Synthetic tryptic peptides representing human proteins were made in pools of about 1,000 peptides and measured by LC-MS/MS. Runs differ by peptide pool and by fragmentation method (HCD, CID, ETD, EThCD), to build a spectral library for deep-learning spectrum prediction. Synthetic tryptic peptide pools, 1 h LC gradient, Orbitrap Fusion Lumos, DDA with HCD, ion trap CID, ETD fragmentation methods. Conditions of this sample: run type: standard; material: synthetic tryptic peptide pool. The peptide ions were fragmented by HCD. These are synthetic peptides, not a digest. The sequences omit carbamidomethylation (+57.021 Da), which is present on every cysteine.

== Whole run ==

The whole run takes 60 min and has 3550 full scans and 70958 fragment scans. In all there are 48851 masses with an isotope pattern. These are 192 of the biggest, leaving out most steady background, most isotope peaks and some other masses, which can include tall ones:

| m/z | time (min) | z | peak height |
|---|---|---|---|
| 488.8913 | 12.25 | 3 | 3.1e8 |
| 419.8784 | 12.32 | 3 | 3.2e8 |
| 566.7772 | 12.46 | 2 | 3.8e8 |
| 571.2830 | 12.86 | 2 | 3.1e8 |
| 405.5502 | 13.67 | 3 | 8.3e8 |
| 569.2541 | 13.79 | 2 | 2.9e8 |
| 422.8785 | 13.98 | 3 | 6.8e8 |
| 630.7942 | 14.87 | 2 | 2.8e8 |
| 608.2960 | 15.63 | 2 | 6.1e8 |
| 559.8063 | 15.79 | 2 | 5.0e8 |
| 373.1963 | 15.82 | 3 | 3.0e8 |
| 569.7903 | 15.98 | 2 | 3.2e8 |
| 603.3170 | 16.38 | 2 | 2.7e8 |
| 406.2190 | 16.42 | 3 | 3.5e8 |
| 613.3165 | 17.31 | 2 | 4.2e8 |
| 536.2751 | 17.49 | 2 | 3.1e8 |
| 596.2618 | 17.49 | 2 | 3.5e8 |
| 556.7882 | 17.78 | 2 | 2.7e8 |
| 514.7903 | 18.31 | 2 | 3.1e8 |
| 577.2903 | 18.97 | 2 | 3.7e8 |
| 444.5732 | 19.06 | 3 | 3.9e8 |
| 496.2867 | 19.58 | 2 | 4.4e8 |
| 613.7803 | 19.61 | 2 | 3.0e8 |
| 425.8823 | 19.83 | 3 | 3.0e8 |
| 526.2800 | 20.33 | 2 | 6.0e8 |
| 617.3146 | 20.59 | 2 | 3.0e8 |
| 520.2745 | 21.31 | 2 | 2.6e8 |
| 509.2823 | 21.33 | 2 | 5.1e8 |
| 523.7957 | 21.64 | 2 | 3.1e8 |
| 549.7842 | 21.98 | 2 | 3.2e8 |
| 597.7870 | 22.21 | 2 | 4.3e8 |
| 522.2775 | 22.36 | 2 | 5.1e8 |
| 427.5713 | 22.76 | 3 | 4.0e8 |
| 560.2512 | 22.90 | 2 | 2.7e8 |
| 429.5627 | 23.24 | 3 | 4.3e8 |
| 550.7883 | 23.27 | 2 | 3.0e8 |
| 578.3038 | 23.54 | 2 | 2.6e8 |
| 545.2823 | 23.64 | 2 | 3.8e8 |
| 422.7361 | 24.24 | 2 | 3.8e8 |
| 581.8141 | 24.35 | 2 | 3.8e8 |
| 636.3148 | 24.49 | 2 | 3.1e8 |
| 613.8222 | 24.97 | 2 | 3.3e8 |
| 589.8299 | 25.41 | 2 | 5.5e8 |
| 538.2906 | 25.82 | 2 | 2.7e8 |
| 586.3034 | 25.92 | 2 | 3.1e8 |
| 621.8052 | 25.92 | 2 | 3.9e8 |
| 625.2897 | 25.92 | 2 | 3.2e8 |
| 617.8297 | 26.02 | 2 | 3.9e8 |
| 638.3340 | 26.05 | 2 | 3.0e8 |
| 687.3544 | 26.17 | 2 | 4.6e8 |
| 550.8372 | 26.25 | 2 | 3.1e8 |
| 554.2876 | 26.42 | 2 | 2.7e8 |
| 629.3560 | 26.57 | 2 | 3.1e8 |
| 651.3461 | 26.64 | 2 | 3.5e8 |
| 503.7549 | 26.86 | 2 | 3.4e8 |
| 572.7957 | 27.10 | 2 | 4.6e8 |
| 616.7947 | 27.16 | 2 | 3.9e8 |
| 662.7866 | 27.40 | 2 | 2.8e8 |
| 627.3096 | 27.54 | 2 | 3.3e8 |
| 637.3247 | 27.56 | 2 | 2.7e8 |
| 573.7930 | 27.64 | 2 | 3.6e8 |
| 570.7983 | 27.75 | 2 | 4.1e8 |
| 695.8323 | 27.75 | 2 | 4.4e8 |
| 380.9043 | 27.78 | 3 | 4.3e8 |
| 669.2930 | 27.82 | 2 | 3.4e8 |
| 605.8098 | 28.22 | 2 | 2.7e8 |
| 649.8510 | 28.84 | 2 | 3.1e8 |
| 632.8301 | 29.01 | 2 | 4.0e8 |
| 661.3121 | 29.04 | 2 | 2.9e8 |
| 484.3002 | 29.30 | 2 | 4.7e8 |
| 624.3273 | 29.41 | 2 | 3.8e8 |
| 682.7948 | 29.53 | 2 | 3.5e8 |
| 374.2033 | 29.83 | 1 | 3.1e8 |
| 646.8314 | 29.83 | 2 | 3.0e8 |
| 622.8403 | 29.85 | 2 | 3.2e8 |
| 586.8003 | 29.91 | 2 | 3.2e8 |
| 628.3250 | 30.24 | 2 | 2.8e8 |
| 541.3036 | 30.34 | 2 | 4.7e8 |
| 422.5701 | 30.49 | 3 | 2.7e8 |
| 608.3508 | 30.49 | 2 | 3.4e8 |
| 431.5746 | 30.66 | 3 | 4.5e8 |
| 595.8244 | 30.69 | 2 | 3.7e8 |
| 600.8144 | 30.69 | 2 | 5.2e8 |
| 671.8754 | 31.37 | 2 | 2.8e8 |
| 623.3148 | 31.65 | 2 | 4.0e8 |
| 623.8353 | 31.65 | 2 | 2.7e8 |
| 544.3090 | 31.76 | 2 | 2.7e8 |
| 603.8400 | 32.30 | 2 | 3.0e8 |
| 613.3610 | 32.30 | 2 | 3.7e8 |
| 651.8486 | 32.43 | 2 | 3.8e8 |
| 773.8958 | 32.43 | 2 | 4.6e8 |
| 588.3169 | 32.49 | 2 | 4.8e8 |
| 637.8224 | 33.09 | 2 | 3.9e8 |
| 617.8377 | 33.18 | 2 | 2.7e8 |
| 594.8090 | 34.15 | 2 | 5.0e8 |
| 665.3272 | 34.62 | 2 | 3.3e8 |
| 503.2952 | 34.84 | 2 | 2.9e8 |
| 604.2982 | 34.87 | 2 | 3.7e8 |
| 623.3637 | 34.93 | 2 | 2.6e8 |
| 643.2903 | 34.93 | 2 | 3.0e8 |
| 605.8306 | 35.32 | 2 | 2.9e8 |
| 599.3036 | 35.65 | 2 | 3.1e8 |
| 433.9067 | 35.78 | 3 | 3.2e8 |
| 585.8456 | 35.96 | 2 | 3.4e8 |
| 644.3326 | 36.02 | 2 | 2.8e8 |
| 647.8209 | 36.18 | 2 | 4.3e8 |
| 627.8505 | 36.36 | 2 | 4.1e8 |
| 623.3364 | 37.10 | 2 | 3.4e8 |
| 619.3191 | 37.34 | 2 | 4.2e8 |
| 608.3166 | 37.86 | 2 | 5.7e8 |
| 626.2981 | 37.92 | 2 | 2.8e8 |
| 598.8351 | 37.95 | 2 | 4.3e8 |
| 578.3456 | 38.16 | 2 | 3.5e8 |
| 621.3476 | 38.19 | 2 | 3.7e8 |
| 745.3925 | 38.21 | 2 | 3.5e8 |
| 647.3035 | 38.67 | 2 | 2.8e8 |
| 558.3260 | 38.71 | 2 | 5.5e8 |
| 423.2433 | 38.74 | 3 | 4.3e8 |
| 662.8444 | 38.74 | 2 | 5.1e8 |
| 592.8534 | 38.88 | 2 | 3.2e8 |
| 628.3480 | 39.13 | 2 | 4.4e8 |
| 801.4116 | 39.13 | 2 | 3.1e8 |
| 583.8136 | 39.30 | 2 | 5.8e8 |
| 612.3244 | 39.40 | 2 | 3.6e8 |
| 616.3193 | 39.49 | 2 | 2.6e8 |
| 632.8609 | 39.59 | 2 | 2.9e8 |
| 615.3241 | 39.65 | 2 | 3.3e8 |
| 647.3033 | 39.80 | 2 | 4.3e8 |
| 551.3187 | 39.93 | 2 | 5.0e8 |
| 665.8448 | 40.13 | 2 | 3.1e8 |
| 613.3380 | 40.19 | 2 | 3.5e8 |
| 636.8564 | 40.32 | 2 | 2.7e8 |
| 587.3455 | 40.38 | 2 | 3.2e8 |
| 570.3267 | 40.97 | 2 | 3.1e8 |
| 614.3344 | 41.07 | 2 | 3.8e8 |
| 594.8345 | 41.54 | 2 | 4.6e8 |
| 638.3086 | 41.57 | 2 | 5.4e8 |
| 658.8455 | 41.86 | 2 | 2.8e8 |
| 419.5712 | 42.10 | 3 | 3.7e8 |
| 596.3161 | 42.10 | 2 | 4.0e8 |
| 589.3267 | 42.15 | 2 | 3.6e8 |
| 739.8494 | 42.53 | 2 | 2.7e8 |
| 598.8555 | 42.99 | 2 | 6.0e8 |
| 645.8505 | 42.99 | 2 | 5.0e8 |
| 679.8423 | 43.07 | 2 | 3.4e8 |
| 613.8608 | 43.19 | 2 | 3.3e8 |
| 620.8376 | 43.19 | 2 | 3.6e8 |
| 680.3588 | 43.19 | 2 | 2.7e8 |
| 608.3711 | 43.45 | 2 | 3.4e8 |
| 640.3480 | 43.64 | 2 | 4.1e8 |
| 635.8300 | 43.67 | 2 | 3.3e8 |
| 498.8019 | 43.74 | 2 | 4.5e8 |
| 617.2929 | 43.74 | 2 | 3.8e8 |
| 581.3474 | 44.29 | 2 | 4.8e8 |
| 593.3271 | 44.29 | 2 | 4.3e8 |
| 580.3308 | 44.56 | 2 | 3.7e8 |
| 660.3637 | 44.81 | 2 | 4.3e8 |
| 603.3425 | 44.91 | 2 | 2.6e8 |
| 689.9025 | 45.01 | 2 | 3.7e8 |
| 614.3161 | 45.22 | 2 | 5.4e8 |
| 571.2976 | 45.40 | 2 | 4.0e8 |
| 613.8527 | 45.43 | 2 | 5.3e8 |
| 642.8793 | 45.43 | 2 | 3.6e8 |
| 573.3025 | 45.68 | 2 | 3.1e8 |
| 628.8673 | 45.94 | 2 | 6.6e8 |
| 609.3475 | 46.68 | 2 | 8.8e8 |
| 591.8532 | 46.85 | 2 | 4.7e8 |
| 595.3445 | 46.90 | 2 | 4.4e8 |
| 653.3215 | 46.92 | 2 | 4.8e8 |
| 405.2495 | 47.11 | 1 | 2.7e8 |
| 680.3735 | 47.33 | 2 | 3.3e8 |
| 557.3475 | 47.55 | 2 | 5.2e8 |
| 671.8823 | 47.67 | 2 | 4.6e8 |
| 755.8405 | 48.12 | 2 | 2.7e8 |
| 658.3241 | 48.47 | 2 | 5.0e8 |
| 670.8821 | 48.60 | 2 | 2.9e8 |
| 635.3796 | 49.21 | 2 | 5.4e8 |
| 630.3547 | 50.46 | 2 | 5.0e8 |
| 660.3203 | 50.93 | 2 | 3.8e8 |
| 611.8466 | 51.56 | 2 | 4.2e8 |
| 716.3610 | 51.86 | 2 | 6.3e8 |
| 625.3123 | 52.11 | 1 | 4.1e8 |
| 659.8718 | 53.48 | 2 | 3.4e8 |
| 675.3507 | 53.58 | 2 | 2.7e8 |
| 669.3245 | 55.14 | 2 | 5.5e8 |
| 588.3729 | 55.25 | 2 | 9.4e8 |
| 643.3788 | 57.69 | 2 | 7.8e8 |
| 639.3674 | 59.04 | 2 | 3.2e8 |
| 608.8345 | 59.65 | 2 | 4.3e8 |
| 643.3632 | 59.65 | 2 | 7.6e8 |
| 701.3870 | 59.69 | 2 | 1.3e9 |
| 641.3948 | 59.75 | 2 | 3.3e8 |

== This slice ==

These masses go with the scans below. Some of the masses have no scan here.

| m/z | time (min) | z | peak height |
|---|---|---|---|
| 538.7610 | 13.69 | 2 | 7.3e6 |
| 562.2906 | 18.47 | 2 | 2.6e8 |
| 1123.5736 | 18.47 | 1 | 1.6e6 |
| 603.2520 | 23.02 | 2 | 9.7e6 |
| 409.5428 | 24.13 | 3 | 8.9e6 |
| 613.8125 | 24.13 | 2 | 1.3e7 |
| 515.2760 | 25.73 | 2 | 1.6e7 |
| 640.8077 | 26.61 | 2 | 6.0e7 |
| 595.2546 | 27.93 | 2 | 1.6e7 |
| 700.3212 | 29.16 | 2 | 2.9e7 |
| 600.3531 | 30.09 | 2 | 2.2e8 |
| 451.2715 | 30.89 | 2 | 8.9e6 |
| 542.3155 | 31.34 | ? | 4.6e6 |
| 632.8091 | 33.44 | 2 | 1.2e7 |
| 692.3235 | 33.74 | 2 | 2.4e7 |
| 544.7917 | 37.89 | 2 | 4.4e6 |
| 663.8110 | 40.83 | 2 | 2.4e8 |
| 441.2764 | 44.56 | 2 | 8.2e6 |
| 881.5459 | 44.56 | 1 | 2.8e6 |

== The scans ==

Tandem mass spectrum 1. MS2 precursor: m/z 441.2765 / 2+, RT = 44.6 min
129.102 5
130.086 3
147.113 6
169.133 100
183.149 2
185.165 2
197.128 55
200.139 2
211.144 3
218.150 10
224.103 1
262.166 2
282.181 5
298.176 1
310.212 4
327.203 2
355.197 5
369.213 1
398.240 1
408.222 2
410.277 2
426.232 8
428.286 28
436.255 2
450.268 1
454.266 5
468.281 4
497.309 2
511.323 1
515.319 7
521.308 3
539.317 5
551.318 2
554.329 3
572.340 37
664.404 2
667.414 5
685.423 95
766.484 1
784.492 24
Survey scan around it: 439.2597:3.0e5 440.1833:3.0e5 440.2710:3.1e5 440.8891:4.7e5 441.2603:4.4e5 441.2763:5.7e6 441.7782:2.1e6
Matched peaks: y(1)-18 (129.102); y(1)-17 (130.086); y(1) (147.113); a(2) (169.133); internal-PL-28 (183.149); b(2) (197.128); y(2)-18 (200.139); internal-PL (211.144); y(2) (218.150); internal-PLA (282.181); internal-SPL (298.176); b(3) (310.212); internal-IGSP (355.197); internal-SPLA (369.213); y(4)-18 (410.277); y(4) (428.286); b(5)-18 (436.255); b(5) (454.266); y(5)-18 (497.309); y(5) (515.319); b(6) (551.318); y(6)-18 (554.329); y(6) (572.340); b(7) (664.404); y(7)-18 (667.414); y(7) (685.423); y(8)-18 (766.484); y(8) (784.492)
Proposed sequence: PVIGSPLAK (99%)

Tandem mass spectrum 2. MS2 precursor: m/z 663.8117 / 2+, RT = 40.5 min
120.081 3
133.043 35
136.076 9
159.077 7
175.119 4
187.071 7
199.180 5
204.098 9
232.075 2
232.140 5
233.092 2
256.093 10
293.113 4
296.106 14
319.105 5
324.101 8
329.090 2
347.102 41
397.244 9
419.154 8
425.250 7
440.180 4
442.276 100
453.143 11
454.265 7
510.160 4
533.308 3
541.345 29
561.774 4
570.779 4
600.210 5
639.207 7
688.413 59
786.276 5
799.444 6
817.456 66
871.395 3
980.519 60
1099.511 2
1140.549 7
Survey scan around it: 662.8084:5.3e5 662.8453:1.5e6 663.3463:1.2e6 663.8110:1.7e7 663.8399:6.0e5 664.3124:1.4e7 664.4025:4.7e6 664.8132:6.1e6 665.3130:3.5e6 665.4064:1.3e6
Matched peaks: immonium F (120.081); immonium C(cam) (133.043); immonium Y (136.076); a(2) (159.077); y(1) (175.119); b(2) (187.071); internal-AC (232.075); y(2) (232.140); internal-YE (293.113); internal-CY-28 (296.106); a(3) (319.105); internal-CY (324.101); b(3)-18 (329.090); b(3) (347.102); y(4)-17 (425.250); internal-YEF (440.180); y(4) (442.276); internal-CYE (453.143); b(4) (510.160); y(5) (541.345); y(9)-18^2 (561.774); y(9)^2 (570.779); internal-CYEF (600.210); b(5) (639.207); y(6) (688.413); b(6) (786.276); y(7)-18 (799.444); y(7) (817.456); y(8) (980.519); y(9) (1140.549)
Proposed sequence: DACYEFVPLGR (99%)

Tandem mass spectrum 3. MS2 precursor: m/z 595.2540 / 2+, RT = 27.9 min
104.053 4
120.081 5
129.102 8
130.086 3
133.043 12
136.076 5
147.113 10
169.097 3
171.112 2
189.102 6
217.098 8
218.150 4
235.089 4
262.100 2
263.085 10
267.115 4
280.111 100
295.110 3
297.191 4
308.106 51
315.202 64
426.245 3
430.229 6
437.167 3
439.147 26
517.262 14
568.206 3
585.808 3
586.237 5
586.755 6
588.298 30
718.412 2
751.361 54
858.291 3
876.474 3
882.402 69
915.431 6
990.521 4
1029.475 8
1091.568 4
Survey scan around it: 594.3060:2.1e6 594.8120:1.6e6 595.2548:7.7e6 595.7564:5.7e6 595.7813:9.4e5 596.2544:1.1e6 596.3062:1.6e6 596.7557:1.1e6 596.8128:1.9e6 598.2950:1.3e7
Matched peaks: immonium M (104.053); immonium F (120.081); y(1)-18 (129.102); y(1)-17 (130.086); a(1) (133.043); immonium Y (136.076); y(1) (147.113); internal-PA (169.097); y(2) (218.150); internal-MY-28 (267.115); a(2) (280.111); internal-MY (295.110); y(3)-18 (297.191); b(2) (308.106); y(3) (315.202); y(4) (430.229); internal-YASD (437.167); b(3) (439.147); y(5) (517.262); y(6) (588.298); y(7) (751.361); y(8) (882.402); y(9) (1029.475)
Proposed sequence: CFMYASDPAK (99%)

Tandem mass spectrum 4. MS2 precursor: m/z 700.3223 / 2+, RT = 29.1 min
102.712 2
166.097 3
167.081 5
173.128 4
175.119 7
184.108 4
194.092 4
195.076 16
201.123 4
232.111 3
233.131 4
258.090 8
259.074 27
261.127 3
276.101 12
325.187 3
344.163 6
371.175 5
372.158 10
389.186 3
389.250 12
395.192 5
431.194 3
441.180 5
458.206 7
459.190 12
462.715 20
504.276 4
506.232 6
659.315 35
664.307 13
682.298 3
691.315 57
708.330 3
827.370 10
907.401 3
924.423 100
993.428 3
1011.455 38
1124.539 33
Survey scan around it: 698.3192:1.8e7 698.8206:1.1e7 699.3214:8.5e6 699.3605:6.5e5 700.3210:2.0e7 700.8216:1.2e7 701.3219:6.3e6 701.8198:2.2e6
Matched peaks: internal-LS-28 (173.128); y(1) (175.119); internal-LS (201.123); internal-M(+15.99)L-28 (233.131); b(2)-18 (258.090); b(2)-17 (259.074); internal-M(+15.99)L (261.127); b(2) (276.101); b(3)-64 (325.187); b(3)-18 (371.175); b(3)-17 (372.158); b(3) (389.186); y(3) (389.250); b(4)-18 (458.206); b(4)-17 (459.190); y(7)^2 (462.715); y(4) (504.276); y(8)^2 (506.232); y(5) (664.307); parent-18^2 (691.315); y(6) (827.370); y(7)-17 (907.401); y(7) (924.423); y(8) (1011.455); y(9) (1124.539)
Proposed sequence: QM(+15.99)LSPYCDTLR (99%)

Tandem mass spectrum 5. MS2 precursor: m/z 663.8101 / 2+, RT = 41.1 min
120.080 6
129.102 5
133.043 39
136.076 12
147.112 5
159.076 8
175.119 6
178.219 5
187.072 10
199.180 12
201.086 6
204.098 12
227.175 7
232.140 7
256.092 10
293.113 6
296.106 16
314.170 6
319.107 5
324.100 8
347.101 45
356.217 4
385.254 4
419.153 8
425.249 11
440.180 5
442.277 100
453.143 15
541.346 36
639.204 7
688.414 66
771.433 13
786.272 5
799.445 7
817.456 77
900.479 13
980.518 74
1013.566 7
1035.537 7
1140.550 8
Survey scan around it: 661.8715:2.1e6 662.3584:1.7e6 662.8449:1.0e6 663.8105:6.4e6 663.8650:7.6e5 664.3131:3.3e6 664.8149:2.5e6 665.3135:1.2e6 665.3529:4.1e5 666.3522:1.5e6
The same precursor as scan 2. Shared peaks include that scan's y(1), y(2), y(4), y(5), y(6), y(7), y(8) and y(9).
Matched peaks: immonium F (120.080); immonium C(cam) (133.043); immonium Y (136.076); a(2) (159.076); y(1) (175.119); b(2) (187.072); y(2) (232.140); internal-YE (293.113); internal-CY-28 (296.106); a(3) (319.107); internal-CY (324.100); b(3) (347.101); y(4)-17 (425.249); internal-YEF (440.180); y(4) (442.277); internal-CYE (453.143); y(5) (541.346); b(5) (639.204); y(6) (688.414); b(6) (786.272); y(7)-18 (799.445); y(7) (817.456); y(8) (980.518); y(9) (1140.550)
Proposed sequence: DACYEFVPLGR (99%)

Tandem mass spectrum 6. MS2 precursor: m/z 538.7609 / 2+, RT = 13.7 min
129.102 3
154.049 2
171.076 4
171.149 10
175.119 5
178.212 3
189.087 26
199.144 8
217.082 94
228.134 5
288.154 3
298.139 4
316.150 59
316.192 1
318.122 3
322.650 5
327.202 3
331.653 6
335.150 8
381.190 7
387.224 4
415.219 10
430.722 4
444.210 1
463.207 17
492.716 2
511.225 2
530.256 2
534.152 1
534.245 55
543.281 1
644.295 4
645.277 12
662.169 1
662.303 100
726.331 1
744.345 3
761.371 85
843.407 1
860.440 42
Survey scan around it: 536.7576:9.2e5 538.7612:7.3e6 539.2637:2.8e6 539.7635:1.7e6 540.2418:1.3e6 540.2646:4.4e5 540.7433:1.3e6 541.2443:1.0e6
Matched peaks: internal-VV-28 (171.149); y(1) (175.119); a(2) (189.087); internal-VV (199.144); b(2) (217.082); internal-VQ (228.134); a(3) (288.154); b(3)-18 (298.139); b(3) (316.150); y(2)-17 (318.122); internal-VVQ (327.202); y(5)^2 (331.653); y(2) (335.150); y(6)^2 (381.190); a(4) (387.224); b(4) (415.219); y(7)^2 (430.722); y(3) (463.207); y(4) (534.245); b(5) (543.281); y(5)-17 (645.277); y(5) (662.303); y(6)-17 (744.345); y(6) (761.371); y(7)-17 (843.407); y(7) (860.440)
Proposed sequence: SEVVQAQCR (99%)

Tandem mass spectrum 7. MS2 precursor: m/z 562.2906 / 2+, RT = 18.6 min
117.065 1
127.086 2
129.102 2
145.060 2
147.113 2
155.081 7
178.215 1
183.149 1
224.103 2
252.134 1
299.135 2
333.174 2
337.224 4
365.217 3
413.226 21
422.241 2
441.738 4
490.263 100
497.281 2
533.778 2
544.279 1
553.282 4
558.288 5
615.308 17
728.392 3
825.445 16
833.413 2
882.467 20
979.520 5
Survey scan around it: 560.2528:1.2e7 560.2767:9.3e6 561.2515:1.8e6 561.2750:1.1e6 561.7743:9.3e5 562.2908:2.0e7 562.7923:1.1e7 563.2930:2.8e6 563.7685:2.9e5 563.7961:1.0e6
Matched peaks: a(2) (117.065); internal-PG-28 (127.086); y(1)-18 (129.102); b(2) (145.060); y(1) (147.113); internal-PG (155.081); b(3)-18 (224.103); internal-PGP (252.134); b(4) (299.135); y(3) (333.174); internal-PGPL (365.217); y(8)^2 (413.226); internal-PGPLG (422.241); y(9)^2 (441.738); y(10)^2 (490.263); y(11)^2 (533.778); parent-18^2 (553.282); y(5) (558.288); y(6) (615.308); y(7) (728.392); y(8) (825.445); y(9) (882.467); y(10) (979.520)
Proposed sequence: GSPGPLGPQGEK (99%)

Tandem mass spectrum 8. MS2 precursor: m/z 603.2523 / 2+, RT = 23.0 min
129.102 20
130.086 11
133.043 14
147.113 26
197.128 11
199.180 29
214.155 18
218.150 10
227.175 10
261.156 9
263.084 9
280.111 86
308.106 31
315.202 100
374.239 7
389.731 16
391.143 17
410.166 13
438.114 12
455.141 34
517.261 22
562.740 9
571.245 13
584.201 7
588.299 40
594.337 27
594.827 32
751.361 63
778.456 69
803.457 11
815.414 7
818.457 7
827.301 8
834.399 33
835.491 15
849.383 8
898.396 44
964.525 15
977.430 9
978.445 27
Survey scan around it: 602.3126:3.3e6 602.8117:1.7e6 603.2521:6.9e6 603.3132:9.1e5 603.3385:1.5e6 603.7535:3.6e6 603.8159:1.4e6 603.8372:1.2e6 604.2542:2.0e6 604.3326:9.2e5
Against scan 3, the neutral mass is about 16.00 Da heavier. Recurring here: that scan's b(2), y(1), y(2), y(3), y(5), y(6) and y(7). Moved by the same mass: that scan's b(3) to 455.141, y(8) to 898.396.
Matched peaks: y(1)-18 (129.102); y(1)-17 (130.086); a(1) (133.043); y(1) (147.113); y(2) (218.150); a(2) (280.111); b(2) (308.106); y(3) (315.202); b(3)-64 (391.143); b(3) (455.141); y(5) (517.261); parent-64^2 (571.245); y(6) (588.299); y(7) (751.361); b(7)-64 (827.301); y(8)-64 (834.399); y(8) (898.396)
Proposed sequence: CFM(+15.99)YASDPAK (99%)

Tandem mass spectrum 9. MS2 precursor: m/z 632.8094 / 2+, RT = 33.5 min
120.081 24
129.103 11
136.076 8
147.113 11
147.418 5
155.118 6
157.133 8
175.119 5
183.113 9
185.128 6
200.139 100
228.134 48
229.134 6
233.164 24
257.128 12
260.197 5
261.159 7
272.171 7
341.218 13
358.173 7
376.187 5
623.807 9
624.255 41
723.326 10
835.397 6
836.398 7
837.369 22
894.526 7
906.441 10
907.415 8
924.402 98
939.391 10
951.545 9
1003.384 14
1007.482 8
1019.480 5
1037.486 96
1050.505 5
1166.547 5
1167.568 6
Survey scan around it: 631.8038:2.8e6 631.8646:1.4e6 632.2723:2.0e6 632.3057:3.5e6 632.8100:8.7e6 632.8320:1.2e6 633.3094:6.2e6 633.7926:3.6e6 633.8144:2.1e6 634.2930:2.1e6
Matched peaks: y(1) (175.119); a(2) (200.139); b(2) (228.134); b(2)+i (229.134); b(3) (341.218); internal-SNVG (358.173); parent-18^2 (623.807); y(5) (624.255); y(6) (723.326); y(7) (837.369); y(8) (924.402); y(9)-18 (1019.480); y(9) (1037.486)
Proposed sequence: NIISNVGCMTR (99%)

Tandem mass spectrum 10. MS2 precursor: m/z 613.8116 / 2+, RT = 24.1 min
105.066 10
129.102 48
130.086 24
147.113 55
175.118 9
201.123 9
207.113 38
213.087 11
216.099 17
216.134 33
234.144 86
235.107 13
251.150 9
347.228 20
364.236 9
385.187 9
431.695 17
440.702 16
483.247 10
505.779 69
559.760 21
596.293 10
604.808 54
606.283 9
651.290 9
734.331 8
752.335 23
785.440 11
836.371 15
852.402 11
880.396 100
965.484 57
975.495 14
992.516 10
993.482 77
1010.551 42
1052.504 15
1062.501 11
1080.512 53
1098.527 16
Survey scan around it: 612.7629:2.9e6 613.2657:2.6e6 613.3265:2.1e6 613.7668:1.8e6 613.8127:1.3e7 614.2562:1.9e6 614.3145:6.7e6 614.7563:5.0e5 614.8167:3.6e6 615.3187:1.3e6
Matched peaks: y(1)-18 (129.102); y(1)-17 (130.086); y(1) (147.113); internal-LS (201.123); a(2) (207.113); y(2)-18 (216.134); y(2) (234.144); b(2) (235.107); y(3) (347.228); b(7)-18^2 (431.695); b(7)^2 (440.702); parent-18^2 (604.808); b(5) (651.290); b(6)-18 (734.331); b(6) (752.335); a(7) (852.402); b(7) (880.396); a(8) (965.484); y(8) (992.516); b(8) (993.482); a(9) (1052.504); b(9)-18 (1062.501); b(9) (1080.512)
Proposed sequence: SFERMTQLSK (99%)

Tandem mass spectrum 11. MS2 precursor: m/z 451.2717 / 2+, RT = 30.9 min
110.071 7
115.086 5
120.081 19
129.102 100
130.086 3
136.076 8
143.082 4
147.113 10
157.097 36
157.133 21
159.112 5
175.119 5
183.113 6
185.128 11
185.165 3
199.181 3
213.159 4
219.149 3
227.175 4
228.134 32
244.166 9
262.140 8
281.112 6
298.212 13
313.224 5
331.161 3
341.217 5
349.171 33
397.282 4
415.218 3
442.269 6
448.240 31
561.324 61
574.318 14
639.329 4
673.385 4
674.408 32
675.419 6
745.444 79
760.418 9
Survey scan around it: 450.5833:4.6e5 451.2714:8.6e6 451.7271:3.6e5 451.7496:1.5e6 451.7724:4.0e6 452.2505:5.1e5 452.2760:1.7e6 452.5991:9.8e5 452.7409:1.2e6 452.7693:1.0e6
Matched peaks: a(2) (129.102); y(1)-17 (130.086); y(1) (147.113); b(2) (157.097); internal-AI-28 (157.133); internal-AI (185.128); internal-LV-28 (185.165); internal-IL-28 (199.181); internal-LV (213.159); internal-IL (227.175); b(3) (228.134); y(2) (262.140); internal-AIL (298.212); a(4) (313.224); y(3)-18 (331.161); b(4) (341.217); y(3) (349.171); internal-VAIL (397.282); internal-LVSD (415.218); parent-18^2 (442.269); y(4) (448.240); y(5) (561.324); y(6) (674.408); y(6)+i (675.419); y(7) (745.444)
Proposed sequence: GVAILVSDK (99%)

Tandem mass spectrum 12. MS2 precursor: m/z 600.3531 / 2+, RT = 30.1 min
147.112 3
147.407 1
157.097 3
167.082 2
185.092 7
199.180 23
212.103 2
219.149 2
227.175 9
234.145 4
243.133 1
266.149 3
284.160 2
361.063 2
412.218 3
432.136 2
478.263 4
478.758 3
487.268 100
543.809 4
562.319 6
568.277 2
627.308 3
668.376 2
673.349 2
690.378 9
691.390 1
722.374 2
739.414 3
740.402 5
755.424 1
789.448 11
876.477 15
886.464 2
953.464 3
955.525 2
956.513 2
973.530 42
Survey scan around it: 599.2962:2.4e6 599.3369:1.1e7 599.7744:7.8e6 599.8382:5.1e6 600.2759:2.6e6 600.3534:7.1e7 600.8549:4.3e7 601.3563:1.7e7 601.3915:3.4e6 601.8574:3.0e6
Matched peaks: y(1) (147.112); internal-PS-28 (157.097); internal-PS-18 (167.082); internal-PS (185.092); a(2) (199.180); b(2) (227.175); y(2) (234.145); internal-PSV-18 (266.149); internal-PSV (284.160); internal-PSVQ (412.218); y(9)-18^2 (478.263); y(9)-17^2 (478.758); y(9)^2 (487.268); y(10)^2 (543.809); y(5) (562.319); internal-PSVQTN (627.308); y(6)-17 (673.349); y(6) (690.378); y(6)+i (691.390); y(7) (789.448); y(8) (876.477); y(9)-18 (955.525); y(9)-17 (956.513); y(9) (973.530)
Proposed sequence: ILPSVQTNISK (99%)

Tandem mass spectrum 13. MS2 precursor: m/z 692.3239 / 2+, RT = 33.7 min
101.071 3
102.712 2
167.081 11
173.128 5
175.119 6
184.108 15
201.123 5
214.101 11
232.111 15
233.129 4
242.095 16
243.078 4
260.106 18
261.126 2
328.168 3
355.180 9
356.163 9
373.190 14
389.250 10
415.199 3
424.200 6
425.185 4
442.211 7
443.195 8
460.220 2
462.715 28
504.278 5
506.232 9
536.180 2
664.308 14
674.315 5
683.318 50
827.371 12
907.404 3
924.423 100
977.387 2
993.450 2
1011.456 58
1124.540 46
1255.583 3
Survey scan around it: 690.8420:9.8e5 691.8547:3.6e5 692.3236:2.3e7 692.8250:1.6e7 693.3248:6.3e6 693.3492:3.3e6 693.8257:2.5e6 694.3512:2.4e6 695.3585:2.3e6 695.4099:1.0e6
Relative to scan 4, this peptide measures about 16.00 Da lighter. The peaks in common include scan 4's y(4), y(5), y(6), y(7), y(7)^2, y(8), y(8)^2 and y(9). Moved by the same mass: that scan's b(2) to 260.106, b(3) to 373.190.
Matched peaks: a(1) (101.071); internal-LS-28 (173.128); y(1) (175.119); internal-LS (201.123); a(2) (232.111); internal-PY-28 (233.129); b(2)-18 (242.095); b(2)-17 (243.078); b(2) (260.106); internal-PY (261.126); b(3)-18 (355.180); b(3)-17 (356.163); b(3) (373.190); y(3) (389.250); b(4)-18 (442.211); b(4)-17 (443.195); b(4) (460.220); y(7)^2 (462.715); y(4) (504.278); y(8)^2 (506.232); internal-PYCD (536.180); y(5) (664.308); parent-18^2 (683.318); y(6) (827.371); y(7)-17 (907.404); y(7) (924.423); b(8)-18 (977.387); y(8)-18 (993.450); y(8) (1011.456); y(9) (1124.540); y(10) (1255.583)
Proposed sequence: QMLSPYCDTLR (99%)

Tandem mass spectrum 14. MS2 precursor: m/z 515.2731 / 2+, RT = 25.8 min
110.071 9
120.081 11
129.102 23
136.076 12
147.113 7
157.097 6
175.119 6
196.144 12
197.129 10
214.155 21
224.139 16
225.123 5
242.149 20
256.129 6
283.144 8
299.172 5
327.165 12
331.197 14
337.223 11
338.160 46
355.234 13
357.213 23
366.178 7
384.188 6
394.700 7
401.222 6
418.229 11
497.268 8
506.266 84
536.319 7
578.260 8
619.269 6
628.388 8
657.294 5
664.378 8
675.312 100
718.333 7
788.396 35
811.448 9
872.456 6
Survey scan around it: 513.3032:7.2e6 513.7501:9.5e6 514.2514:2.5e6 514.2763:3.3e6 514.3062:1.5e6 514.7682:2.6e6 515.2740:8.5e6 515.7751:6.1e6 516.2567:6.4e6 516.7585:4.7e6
Matched peaks: y(1)-18 (129.102); y(1) (147.113); a(2) (214.155); b(2)-18 (224.139); b(2)-17 (225.123); b(2) (242.149); y(3) (331.197); b(3)-18 (337.223); y(6)^2 (338.160); b(3) (355.234); y(7)^2 (394.700); y(4) (418.229); parent-18^2 (506.266); y(5) (578.260); y(6) (675.312); y(7) (788.396)
Proposed sequence: QLLPCSPSK (99%)

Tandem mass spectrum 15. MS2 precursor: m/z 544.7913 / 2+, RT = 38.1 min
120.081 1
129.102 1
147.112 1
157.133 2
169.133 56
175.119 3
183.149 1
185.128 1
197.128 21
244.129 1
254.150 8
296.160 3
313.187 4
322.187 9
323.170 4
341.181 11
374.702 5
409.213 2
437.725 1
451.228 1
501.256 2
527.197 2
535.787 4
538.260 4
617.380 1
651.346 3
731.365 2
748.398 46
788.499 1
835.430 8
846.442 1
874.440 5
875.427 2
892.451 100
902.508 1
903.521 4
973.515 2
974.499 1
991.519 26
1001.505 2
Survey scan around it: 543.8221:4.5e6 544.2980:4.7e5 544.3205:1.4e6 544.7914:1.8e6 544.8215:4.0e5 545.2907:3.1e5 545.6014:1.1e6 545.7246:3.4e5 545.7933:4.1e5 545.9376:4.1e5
Matched peaks: immonium F (120.081); a(2) (169.133); y(1) (175.119); b(2) (197.128); internal-VGS (244.129); b(3) (254.150); a(4) (313.187); y(2) (322.187); b(4)-18 (323.170); b(4) (341.181); y(6)^2 (374.702); y(7)-18^2 (409.213); y(8)-18^2 (437.725); y(3) (451.228); parent-18^2 (535.787); y(4) (538.260); y(5) (651.346); y(6)-17 (731.365); y(6) (748.398); y(7) (835.430); y(8)-18 (874.440); y(8)-17 (875.427); y(8) (892.451); y(9)-18 (973.515); y(9)-17 (974.499); y(9) (991.519)
Proposed sequence: PVGSPLSEFR (99%)

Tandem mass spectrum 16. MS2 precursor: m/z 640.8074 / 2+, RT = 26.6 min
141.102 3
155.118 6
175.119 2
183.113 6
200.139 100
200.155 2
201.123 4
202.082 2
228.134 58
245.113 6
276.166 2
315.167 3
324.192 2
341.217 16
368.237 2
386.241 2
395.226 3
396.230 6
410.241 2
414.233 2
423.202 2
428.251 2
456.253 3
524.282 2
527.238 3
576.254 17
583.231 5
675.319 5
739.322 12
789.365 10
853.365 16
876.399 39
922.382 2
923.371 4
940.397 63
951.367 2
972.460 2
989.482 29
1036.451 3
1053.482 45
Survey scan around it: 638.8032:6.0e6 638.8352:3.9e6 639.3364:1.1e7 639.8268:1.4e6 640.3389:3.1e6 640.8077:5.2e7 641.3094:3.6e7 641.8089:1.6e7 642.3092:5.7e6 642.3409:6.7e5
Against scan 9, the neutral mass is about 16.00 Da heavier. The peaks in common include that scan's b(2), b(3) and y(1). Shifted by that mass: that scan's y(6) to 739.322, y(7) to 853.365, y(8) to 940.397, y(9) to 1053.482.
Matched peaks: y(1) (175.119); internal-IS-18 (183.113); a(2) (200.139); internal-IS (201.123); internal-SN (202.082); b(2) (228.134); y(2) (276.166); internal-ISN (315.167); b(3)-17 (324.192); b(3) (341.217); b(4)-18 (410.241); internal-ISNV (414.233); y(3) (423.202); b(4) (428.251); b(5)-18 (524.282); y(9)^2 (527.238); y(5)-64 (576.254); y(4) (583.231); y(6)-64 (675.319); y(6) (739.322); y(7)-64 (789.365); y(7) (853.365); y(8)-64 (876.399); y(8)-18 (922.382); y(8)-17 (923.371); y(8) (940.397); y(9)-64 (989.482); y(9)-17 (1036.451); y(9) (1053.482)
Proposed sequence: NIISNVGCM(+15.99)TR (99%)

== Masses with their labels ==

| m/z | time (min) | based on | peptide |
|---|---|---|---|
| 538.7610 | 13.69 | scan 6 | SEVVQAQCR |
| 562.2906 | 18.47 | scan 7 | GSPGPLGPQGEK |
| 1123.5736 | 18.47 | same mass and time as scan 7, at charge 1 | GSPGPLGPQGEK |
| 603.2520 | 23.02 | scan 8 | CFM(+15.99)YASDPAK |
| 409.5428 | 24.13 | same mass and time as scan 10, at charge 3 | SFERMTQLSK |
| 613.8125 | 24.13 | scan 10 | SFERMTQLSK |
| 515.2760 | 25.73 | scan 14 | QLLPCSPSK |
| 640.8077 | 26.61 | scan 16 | NIISNVGCM(+15.99)TR |
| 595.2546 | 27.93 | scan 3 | CFMYASDPAK |
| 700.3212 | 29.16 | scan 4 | QM(+15.99)LSPYCDTLR |
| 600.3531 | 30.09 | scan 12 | ILPSVQTNISK |
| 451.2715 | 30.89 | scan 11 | GVAILVSDK |
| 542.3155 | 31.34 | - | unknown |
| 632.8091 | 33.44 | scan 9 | NIISNVGCMTR |
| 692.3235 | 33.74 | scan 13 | QMLSPYCDTLR |
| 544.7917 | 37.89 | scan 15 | PVGSPLSEFR |
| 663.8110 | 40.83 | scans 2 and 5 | DACYEFVPLGR |
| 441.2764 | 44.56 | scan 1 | PVIGSPLAK |
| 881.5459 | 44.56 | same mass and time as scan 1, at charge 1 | PVIGSPLAK |